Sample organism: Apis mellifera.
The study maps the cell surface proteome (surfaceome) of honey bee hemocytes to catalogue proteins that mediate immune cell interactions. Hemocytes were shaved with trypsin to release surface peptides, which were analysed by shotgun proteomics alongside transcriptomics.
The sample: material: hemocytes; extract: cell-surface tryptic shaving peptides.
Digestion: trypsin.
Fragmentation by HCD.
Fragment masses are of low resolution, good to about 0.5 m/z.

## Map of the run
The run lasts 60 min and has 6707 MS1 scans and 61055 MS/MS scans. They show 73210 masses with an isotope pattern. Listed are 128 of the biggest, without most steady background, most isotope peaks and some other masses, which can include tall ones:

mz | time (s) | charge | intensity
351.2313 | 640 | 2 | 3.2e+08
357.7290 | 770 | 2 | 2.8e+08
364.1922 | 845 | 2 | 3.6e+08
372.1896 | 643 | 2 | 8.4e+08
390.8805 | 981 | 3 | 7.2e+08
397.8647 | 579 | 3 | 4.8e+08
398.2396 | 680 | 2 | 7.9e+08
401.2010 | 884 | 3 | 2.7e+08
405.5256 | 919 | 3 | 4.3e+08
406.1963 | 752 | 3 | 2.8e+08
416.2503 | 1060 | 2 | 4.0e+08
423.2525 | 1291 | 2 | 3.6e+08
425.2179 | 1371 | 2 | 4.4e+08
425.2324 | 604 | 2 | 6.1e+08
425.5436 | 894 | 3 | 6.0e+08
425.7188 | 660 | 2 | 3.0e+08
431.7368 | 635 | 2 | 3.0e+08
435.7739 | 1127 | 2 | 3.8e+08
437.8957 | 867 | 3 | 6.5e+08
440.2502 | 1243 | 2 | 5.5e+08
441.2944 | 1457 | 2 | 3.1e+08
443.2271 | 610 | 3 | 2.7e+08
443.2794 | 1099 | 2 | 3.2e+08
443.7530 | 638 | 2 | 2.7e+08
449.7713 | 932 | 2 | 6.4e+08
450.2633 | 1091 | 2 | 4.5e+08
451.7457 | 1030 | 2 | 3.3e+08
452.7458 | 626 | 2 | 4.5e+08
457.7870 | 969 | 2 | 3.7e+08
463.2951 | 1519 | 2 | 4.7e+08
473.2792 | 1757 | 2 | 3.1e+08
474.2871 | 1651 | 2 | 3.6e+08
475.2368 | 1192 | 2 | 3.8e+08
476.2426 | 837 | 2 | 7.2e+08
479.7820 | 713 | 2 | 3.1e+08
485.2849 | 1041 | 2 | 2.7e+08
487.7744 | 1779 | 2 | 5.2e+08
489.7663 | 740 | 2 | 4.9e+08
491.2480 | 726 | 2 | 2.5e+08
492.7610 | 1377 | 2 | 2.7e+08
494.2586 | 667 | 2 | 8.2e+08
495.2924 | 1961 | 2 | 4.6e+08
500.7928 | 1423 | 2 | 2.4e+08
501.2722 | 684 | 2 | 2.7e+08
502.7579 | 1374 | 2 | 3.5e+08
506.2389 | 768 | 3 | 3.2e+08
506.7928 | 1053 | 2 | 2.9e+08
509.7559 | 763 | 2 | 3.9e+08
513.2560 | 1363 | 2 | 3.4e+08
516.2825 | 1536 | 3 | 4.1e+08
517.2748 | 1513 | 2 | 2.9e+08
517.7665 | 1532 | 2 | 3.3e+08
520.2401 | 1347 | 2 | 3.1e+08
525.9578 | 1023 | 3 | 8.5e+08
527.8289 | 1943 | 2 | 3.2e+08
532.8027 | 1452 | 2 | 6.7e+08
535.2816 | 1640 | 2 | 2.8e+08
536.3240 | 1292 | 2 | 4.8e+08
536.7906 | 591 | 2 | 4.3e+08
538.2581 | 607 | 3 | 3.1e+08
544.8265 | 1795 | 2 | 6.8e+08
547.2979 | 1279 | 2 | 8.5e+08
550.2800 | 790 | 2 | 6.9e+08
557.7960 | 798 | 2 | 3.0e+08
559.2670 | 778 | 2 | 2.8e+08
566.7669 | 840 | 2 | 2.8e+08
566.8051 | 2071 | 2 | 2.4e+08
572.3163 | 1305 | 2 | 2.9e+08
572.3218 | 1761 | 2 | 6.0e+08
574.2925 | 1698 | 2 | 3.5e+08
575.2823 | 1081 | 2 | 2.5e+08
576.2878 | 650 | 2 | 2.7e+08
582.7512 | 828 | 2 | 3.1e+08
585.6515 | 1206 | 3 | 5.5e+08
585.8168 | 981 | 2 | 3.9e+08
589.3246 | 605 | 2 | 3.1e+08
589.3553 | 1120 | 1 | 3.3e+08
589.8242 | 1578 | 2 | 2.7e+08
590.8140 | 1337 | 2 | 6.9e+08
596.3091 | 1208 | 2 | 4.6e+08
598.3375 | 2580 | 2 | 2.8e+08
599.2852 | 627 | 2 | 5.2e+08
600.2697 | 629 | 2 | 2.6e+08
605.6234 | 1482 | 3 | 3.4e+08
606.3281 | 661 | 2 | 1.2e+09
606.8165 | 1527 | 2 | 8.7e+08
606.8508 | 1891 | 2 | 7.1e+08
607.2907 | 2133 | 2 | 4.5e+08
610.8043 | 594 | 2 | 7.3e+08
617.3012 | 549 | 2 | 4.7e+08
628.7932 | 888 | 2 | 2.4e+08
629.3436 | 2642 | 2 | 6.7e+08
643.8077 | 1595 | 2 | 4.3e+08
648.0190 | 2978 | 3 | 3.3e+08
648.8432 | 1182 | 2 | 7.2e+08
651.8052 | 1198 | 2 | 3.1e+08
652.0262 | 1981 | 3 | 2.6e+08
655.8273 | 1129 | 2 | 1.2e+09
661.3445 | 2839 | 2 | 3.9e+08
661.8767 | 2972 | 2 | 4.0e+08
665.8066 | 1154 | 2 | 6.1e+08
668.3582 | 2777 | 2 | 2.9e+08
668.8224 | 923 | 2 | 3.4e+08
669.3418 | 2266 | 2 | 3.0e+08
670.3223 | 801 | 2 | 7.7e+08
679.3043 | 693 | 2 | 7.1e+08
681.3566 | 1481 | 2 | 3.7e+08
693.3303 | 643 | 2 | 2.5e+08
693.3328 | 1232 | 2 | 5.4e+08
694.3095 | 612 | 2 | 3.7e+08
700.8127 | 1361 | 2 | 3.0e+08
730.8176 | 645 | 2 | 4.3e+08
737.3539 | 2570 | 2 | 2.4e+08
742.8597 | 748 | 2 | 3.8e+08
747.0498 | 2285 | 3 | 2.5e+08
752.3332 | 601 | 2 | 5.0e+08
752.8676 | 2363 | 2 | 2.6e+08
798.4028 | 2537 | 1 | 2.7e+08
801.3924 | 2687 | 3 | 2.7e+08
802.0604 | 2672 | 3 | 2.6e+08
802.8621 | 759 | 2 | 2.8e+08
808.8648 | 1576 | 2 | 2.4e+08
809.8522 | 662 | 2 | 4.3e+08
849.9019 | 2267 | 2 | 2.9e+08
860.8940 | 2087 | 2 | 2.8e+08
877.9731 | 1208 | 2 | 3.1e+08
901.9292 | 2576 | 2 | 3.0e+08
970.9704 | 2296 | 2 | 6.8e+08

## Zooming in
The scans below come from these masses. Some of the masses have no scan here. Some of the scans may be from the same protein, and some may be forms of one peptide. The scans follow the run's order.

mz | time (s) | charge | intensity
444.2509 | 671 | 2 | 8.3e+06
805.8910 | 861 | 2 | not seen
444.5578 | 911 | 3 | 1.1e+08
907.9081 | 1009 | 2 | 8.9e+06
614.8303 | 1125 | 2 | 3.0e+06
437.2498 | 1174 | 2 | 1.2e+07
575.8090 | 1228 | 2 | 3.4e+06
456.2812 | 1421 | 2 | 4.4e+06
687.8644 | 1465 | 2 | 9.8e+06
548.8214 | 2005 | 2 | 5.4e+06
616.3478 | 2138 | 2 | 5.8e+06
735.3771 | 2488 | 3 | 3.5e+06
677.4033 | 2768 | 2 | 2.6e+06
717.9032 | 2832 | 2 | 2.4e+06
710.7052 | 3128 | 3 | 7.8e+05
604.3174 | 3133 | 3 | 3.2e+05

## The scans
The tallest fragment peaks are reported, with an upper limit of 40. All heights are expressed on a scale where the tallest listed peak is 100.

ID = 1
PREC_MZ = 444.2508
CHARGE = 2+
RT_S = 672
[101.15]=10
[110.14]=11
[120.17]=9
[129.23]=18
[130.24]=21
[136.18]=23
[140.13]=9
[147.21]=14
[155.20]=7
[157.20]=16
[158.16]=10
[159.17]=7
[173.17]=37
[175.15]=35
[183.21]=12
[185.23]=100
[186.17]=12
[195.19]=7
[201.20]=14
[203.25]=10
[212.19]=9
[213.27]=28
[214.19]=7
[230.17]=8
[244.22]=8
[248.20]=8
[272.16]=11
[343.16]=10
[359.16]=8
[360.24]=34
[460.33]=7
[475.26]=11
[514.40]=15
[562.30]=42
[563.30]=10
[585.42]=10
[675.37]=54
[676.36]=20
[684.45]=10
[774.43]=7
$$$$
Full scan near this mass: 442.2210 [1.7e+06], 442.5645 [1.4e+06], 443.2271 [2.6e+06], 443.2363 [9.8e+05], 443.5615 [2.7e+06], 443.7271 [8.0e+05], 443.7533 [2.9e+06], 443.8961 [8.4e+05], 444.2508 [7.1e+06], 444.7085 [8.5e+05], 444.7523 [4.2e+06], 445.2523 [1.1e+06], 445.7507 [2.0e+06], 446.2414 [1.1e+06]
Assignments: a2 (185.23); y6 (675.37); y5 (562.30); y1 (175.15); y3 (360.24); b2 (213.27); y6 isotope (676.36); y1-H2O (157.20); y2-NH3 (272.16); y4 (475.26); y3-NH3 (343.16); y5 isotope (563.30); y7 (774.43); b2-H2O (195.19)
Potential peptides: {"LVISDANR": "confident"}
Source protein: Papilin isoform X2 (LOC413021, A0A7M7GU10)

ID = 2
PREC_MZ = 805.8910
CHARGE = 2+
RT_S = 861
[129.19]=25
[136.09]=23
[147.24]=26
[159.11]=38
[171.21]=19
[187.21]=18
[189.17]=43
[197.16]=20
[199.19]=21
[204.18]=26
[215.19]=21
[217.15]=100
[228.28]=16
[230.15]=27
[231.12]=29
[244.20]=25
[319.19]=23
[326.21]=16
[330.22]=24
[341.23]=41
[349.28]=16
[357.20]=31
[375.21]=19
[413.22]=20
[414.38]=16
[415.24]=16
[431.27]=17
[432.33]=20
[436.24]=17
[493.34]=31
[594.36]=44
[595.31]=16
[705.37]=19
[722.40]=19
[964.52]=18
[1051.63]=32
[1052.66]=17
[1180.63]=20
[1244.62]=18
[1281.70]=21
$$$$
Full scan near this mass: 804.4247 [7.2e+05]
Assignments: b2 (217.15); y6 (594.36); a2 (189.17); y10 (1051.63); y5 (493.34); y2-NH3 (231.12); y2-H2O (230.15); y1 (147.24); y1-H2O (129.19); b3 (330.22); b2-H2O (199.19); y12 (1281.70); y11 (1180.63); b4-H2O (413.22); y7 (722.40); y7-NH3 (705.37); b12-H2O (1244.62); y9 (964.52); y4 (436.24); y10 isotope (1052.66); b4 (431.27); y6 isotope (595.31); y3 (349.28)
Potential peptides: {"SELTESELQTGSTTK": "confident"}
Source protein: Uncharacterized protein CG5098 isoform X1 (LOC727236, A0A7M7II42)

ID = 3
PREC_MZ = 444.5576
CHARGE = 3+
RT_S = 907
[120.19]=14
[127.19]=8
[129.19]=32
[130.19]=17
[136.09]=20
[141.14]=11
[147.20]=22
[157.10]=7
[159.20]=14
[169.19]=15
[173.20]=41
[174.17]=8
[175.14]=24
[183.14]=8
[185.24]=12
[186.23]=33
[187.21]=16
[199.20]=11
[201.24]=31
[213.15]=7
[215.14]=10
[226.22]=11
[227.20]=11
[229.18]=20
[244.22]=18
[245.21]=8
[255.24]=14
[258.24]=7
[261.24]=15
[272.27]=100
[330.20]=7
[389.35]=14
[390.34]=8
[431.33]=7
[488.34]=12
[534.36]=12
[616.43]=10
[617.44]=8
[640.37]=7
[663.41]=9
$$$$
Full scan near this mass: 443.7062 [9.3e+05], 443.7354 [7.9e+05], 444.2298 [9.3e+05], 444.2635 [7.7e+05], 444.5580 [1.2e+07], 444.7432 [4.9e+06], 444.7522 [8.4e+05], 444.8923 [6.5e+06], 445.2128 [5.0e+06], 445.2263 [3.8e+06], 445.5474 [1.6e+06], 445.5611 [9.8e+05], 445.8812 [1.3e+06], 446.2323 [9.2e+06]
Assignments: nothing assigned
Potential peptides: no confident match

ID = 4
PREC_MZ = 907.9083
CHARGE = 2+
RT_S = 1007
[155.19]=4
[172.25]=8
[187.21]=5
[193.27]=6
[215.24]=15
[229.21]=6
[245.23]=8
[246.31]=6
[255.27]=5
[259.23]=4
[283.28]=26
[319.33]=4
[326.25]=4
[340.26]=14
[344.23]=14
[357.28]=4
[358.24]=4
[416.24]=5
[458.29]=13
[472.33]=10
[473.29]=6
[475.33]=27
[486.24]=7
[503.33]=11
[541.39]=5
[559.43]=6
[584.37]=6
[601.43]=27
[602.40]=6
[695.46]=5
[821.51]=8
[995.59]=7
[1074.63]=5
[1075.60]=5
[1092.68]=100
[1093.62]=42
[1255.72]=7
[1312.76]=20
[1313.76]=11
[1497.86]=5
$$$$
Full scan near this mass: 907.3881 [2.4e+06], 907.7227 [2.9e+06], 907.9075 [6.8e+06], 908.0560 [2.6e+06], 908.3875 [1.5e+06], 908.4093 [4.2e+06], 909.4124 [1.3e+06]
Assignments: nothing assigned
Potential peptides: unassigned

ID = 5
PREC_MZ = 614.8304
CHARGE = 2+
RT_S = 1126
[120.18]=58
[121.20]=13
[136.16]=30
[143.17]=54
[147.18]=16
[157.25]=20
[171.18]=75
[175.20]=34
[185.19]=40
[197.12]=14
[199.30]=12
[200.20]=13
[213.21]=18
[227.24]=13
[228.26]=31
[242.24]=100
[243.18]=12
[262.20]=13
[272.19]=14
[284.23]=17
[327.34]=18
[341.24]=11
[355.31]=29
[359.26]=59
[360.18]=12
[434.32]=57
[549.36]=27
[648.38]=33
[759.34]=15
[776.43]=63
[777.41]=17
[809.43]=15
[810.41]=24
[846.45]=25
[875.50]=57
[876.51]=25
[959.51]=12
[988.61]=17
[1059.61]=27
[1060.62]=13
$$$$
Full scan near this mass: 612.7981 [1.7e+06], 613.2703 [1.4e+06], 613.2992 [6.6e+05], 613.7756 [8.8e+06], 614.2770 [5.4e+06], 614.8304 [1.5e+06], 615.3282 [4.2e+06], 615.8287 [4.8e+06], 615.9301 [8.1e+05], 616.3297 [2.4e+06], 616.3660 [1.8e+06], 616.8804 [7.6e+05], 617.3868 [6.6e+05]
Assignments: y3 (359.26); b3 (228.26); y1 (147.18); y2 (262.20); a3 (200.20); y3 isotope (360.18); b4 (341.24)
Potential peptides: {"GGLLTNASGVPDK": "fairly confident"}
Source protein: Pre-mRNA 3'-end-processing factor FIP1 (410219, A0A7M7TF18)

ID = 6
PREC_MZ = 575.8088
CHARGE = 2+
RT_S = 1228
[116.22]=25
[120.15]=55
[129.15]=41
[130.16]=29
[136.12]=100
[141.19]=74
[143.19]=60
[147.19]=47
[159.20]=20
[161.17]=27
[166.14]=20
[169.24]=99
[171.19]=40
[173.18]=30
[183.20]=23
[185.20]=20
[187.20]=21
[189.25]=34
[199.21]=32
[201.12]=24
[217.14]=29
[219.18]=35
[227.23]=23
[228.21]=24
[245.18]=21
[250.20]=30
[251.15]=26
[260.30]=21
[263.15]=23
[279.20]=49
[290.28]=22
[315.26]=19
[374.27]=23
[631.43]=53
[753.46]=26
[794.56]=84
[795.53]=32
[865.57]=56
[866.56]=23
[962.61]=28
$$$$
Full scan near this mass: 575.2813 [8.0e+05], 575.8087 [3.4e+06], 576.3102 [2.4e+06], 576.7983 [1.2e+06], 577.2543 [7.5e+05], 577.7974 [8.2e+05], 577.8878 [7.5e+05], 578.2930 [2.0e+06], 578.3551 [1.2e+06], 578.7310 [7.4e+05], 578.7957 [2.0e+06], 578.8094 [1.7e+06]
Assignments: immonium Y (136.12); y7 (794.56); y8 (865.57); y6 (631.43); y1 (147.19); y1-H2O (129.15); b2-H2O (171.19); b2 (189.25); y7 isotope (795.53); y9 (962.61); a2 (161.17); y3 (374.27); y8 isotope (866.56); y2 (260.30)
Potential peptides: {"STPAYGSLNIK": "confident"}
Source protein: Pre-mRNA 3'-end-processing factor FIP1 (410219, A0A7M7TF18)

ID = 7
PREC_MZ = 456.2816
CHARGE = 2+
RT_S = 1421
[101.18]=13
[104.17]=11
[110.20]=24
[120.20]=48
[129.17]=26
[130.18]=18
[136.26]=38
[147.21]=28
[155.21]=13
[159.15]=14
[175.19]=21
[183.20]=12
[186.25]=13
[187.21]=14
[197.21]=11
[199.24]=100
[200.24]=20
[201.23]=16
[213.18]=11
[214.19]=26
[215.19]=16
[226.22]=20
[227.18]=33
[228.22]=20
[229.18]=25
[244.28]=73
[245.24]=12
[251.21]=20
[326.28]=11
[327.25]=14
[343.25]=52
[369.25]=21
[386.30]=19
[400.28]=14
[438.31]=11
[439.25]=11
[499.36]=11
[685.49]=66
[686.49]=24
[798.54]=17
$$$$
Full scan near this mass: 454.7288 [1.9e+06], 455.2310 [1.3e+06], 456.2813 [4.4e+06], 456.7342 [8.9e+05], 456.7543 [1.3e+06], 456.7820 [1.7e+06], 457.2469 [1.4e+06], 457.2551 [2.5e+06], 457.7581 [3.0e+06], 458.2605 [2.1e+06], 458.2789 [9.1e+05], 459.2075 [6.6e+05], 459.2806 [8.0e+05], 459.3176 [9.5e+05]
Assignments: a2 (199.24); y2 (244.28); y6 (685.49); y3 (343.25); b2 (227.18); y1 (147.21); y1-H2O (129.17); y6 isotope (686.49); y2-H2O (226.22); y7 (798.54); y3-NH3 (326.28)
Potential peptides: {"ILNVEVPK": "fairly confident"}
Source protein: Exportin-7 isoform X1 (413636, A0A7M7LRB6)

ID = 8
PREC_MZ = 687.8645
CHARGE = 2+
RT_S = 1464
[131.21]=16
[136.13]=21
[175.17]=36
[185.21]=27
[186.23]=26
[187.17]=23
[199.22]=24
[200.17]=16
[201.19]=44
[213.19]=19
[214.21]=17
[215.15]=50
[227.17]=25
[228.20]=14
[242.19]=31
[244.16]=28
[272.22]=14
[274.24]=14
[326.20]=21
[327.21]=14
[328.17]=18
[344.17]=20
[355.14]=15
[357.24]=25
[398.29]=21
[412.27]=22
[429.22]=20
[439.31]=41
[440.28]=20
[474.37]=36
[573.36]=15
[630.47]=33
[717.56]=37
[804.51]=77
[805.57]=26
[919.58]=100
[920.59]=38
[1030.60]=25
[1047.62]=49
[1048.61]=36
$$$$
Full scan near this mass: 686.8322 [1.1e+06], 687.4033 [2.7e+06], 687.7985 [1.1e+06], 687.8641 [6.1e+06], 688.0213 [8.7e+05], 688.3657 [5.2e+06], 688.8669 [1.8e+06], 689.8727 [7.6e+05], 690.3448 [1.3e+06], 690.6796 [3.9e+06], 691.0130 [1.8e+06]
Assignments: y9 (919.58); y8 (804.51); b2 (215.15); y10 (1047.62); b4-NH3 (439.31); y9 isotope (920.59); y7 (717.56); y10 isotope (1048.61); y1 (175.17); y4 (474.37); y6 (630.47); y8 isotope (805.57); y10-NH3 (1030.60); b3 (328.17); y5 (573.36); y2 (274.24)
Potential peptides: {"VDIQDSSGVSIVR": "confident"}
Source protein: DNA damage-binding protein 1 (LOC412593, A0A7M7H0N7)

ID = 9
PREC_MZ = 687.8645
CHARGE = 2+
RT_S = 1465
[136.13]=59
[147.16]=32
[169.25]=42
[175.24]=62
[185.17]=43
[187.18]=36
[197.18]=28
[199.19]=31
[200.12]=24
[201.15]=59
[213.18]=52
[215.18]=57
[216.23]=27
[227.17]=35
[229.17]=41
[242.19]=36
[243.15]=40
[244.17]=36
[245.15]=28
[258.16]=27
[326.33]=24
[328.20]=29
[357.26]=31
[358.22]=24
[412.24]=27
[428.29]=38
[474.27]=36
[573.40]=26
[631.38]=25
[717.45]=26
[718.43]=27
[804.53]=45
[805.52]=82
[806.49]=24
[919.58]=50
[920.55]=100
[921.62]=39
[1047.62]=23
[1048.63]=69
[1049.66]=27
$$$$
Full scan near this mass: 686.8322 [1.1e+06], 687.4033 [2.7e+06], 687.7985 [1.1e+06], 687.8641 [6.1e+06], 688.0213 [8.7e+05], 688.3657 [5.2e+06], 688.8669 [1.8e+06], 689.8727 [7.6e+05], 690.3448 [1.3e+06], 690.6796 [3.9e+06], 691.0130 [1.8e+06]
Same precursor as scan 8 and at about the same time. Shared peaks include scan 8's b3, y1, y4, y5, y7, y8, y9 and y10.
Assignments: y1 (175.24); b2 (215.18); y9 (919.58); y8 (804.53); a4 (428.29); y4 (474.27); a2 (187.18); b3 (328.20); b2-H2O (197.18); y5 (573.40); y7 (717.45); y10 (1047.62)
Potential peptides: {"VDIQDSSGVSIVR": "confident"}
Source protein: DNA damage-binding protein 1 (LOC412593, A0A7M7H0N7)

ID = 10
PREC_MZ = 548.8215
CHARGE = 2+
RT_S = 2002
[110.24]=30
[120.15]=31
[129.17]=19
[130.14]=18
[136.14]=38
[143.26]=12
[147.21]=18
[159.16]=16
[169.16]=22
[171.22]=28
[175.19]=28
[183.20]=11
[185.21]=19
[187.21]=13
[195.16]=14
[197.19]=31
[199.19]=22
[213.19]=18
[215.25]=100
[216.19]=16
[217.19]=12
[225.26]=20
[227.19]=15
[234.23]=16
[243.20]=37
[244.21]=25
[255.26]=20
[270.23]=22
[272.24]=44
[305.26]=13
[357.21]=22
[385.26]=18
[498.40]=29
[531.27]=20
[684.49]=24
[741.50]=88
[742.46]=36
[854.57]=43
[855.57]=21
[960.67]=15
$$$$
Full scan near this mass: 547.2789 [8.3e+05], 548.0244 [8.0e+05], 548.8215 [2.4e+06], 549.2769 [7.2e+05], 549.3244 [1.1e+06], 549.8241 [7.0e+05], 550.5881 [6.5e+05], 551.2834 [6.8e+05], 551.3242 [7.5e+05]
Assignments: a2 (215.25); y7 (741.50); y2 (272.24); y8 (854.57); b2 (243.20); y7 isotope (742.46); y4 (498.40); y1 (175.19); y6 (684.49); y8 isotope (855.57); b2-H2O (225.26); y2-NH3 (255.26); y3 or a4 (385.26)
Potential peptides: {"ELLGGEIIPR": "confident"}
Source protein: DNA damage-binding protein 1 (LOC412593, A0A7M7H0N7)

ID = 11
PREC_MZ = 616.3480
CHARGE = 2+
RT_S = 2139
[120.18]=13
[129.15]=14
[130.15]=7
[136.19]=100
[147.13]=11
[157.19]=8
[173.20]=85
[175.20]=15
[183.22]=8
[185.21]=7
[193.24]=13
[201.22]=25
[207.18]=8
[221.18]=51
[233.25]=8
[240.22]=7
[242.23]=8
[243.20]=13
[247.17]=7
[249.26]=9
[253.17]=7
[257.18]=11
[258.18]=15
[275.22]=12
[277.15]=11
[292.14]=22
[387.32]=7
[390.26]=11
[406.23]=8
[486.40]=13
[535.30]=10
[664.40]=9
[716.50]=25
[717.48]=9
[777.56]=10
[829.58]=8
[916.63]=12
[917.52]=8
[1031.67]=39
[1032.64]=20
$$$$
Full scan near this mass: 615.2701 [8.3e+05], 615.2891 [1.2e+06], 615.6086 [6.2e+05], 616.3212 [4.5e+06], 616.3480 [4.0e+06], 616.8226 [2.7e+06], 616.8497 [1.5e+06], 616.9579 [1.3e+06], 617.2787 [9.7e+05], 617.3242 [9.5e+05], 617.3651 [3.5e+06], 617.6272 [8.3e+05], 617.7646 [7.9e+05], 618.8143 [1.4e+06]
Assignments: a2 (173.20); y9 (1031.67); b2 (201.22); y6 (716.50); y9 isotope (1032.64); y1 (175.20); y4 (486.40); y8 (916.63); y2-NH3 (257.18); y6 isotope (717.48); y8 isotope (917.52); b2-H2O (183.22); y7 (829.58); y1-H2O (157.19); y3 (387.32)
Potential peptides: {"TVDSLTEVLVR": "confident"}
Source protein: Carboxypeptidase (410451, A0A7M7M5C7)

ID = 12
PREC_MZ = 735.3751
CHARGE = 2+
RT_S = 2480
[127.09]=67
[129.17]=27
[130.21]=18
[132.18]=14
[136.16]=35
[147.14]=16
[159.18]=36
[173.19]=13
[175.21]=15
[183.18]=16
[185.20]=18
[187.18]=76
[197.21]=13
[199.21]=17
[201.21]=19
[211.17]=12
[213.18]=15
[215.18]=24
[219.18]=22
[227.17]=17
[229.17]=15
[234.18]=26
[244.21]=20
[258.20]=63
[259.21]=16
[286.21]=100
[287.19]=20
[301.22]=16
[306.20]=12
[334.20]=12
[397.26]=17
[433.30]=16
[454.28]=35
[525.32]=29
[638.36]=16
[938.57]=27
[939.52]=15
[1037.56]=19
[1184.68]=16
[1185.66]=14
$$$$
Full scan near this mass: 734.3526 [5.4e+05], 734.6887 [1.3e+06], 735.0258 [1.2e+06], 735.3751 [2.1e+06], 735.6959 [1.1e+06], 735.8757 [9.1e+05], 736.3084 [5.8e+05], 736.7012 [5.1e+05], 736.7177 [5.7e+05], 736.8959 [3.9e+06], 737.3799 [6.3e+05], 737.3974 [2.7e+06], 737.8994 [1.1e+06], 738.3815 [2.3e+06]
Assignments: b2 (286.21); a2 (258.20); immonium W (159.18); immonium Y (136.16); y4 (454.28); y5 (525.32); y1-H2O (129.17); y9 (938.57); y2 (234.18); y10 (1037.56); y3 (397.26); y1 (147.14); y11 (1184.68); b3 (433.30); y6 (638.36); y9 isotope (939.52); y11 isotope (1185.66)
Potential peptides: {"VWFVGNELAGYSK": "confident"}
Source protein: Carboxypeptidase (410451, A0A7M7M5C7)

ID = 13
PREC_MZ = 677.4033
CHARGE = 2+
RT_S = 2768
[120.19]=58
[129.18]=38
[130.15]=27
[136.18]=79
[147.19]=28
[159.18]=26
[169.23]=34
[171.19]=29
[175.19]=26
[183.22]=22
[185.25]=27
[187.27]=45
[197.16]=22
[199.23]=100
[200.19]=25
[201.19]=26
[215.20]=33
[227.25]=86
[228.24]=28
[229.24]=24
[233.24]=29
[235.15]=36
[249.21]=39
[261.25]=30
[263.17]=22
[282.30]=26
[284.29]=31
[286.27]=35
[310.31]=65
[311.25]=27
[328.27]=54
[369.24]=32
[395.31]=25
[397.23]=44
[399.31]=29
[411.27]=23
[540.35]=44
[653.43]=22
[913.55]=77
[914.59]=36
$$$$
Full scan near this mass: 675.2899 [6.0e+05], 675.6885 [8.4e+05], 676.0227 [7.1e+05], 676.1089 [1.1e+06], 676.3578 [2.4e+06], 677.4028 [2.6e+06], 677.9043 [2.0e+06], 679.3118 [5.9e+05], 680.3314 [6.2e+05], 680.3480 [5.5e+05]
Assignments: a2 (199.23); b2 (227.25); y8 (913.55); b3-H2O (310.31); b3 (328.27); y1-H2O (129.18); y8 isotope (914.59); y2 (261.25); y1 (147.19)
Potential peptides: {"ILTLPALEEINK": "fairly confident"}
Source protein: DNA damage-binding protein 1 (LOC412593, A0A7M7H0N7)

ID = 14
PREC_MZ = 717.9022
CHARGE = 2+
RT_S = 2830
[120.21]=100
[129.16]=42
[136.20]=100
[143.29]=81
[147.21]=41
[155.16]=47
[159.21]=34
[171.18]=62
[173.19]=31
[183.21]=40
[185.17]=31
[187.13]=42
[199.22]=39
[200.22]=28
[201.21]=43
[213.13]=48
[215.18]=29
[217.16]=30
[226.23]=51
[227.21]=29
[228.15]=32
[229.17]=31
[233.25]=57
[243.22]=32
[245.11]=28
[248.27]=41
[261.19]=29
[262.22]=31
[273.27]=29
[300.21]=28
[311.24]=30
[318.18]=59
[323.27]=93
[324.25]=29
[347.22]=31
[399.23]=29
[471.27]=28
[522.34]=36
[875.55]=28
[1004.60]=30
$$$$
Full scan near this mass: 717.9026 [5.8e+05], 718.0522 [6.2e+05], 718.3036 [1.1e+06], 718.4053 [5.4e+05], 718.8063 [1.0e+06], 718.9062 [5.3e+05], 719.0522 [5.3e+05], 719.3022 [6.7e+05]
Assignments: immonium F (120.21); a2 (143.29); b2 (171.18); b3 (318.18); y1-H2O (129.16); y2 (248.27); y1 (147.21); y3 (347.22); y9 (1004.60); y8 (875.55); b3-H2O (300.21)
Potential peptides: {"GLFLENGPFIVTK": "confident"}
Source protein: Carboxypeptidase (410451, A0A7M7M5C7)

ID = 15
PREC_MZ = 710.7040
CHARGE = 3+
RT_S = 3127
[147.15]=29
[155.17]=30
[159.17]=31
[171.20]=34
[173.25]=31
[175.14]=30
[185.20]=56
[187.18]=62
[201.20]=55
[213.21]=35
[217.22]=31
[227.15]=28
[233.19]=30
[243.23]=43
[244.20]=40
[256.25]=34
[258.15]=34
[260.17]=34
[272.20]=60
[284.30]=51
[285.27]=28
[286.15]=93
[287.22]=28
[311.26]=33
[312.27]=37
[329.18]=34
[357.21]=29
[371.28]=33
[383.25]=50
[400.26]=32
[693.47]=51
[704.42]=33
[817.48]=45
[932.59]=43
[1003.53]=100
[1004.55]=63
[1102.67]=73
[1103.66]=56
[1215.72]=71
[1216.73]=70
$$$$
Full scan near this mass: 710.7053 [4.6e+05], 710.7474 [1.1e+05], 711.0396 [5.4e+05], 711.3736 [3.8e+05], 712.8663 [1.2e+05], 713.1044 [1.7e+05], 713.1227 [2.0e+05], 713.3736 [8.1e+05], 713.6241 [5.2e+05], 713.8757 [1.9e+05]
Assignments: y8 (1003.53); b3 (286.15); y9 (1102.67); y10 (1215.72); y8 isotope (1004.55); b2 (187.18); y9 isotope (1103.66); y12++ (693.47); y6 (817.48); y7 (932.59); a3 (258.15); y5 (704.42); a2 (159.17); y1 (175.14)
Potential peptides: {"ADVMQSLAVLVADLTQHYR": "confident"}
Source protein: Carboxypeptidase (410451, A0A7M7M5C7)

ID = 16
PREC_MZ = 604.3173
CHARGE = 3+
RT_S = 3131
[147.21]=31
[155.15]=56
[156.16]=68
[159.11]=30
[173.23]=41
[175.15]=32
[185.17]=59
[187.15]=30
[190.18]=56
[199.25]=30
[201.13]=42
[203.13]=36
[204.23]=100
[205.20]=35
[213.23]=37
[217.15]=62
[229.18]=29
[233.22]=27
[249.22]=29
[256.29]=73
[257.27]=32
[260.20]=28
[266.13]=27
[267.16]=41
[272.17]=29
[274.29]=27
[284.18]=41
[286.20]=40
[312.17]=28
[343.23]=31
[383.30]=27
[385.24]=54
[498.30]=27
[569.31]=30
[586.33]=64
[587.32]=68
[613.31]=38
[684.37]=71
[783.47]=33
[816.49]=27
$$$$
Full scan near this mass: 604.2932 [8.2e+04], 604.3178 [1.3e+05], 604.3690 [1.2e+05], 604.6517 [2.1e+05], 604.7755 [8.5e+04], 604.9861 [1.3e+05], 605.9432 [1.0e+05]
Against scan 15, the neutral mass is about 319.16 Da lighter. Recurring here: scan 15's b2 and b3. Moved by the same mass: that scan's y5 to 385.24 (y3 here), y6 to 498.30 (y4 here), y7 to 613.31 (y5 here), y8 to 684.37 (y6 here), y9 to 783.47 (y7 here).
Assignments: y6 (684.37); y1 (156.16); y3 (385.24); y2 (284.18); b3 (286.20); y5 (613.31); y7 (783.47); a2 (159.11); b2 (187.15); y4 (498.30); y2-H2O (266.13); b8 (816.49)
Potential peptides: {"ADVMQSLAVLVADLTQH": "confident"}
Source protein: Carboxypeptidase (410451, A0A7M7M5C7)

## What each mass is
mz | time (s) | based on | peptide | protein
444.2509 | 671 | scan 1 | LVISDANR | Papilin isoform X2 (A0A7M7GU10)
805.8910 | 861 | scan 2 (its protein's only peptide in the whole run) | SELTESELQTGSTTK | Uncharacterized protein CG5098 isoform X1 (A0A7M7II42) (rests on one peptide)
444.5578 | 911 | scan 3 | not assigned | -
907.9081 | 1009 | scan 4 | not assigned | -
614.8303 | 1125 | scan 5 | GGLLTNASGVPDK | Pre-mRNA 3'-end-processing factor FIP1 (A0A7M7TF18)
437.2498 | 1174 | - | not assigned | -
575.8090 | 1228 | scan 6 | STPAYGSLNIK | Pre-mRNA 3'-end-processing factor FIP1 (A0A7M7TF18)
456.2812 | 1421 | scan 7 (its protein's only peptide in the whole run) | ILNVEVPK | Exportin-7 isoform X1 (A0A7M7LRB6) (rests on one peptide)
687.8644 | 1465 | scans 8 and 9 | VDIQDSSGVSIVR | DNA damage-binding protein 1 (A0A7M7H0N7)
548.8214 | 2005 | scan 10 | ELLGGEIIPR | DNA damage-binding protein 1 (A0A7M7H0N7)
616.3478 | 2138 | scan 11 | TVDSLTEVLVR | Carboxypeptidase (A0A7M7M5C7)
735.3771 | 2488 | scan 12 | VWFVGNELAGYSK | Carboxypeptidase (A0A7M7M5C7)
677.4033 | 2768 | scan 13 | ILTLPALEEINK | DNA damage-binding protein 1 (A0A7M7H0N7)
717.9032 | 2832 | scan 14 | GLFLENGPFIVTK | Carboxypeptidase (A0A7M7M5C7)
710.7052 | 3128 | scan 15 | ADVMQSLAVLVADLTQHYR | Carboxypeptidase (A0A7M7M5C7)
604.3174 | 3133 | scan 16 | ADVMQSLAVLVADLTQH | Carboxypeptidase (A0A7M7M5C7)

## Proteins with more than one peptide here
- Scans 5 and 6: 2 peptides of Pre-mRNA 3'-end-processing factor FIP1 (410219, A0A7M7TF18). These scans cover residues 121-131 and 133-145 of its 517 residues.
- Scans 8, 9, 10 and 13: 3 peptides of DNA damage-binding protein 1 (LOC412593, A0A7M7H0N7). These scans cover residues 569-590 and 741-753 of its 1141 residues.
- Scans 11, 12, 14, 15 and 16: 5 peptides of Carboxypeptidase (410451, A0A7M7M5C7). These scans cover residues 117-129, 360-378 and 417-440 of its 467 residues.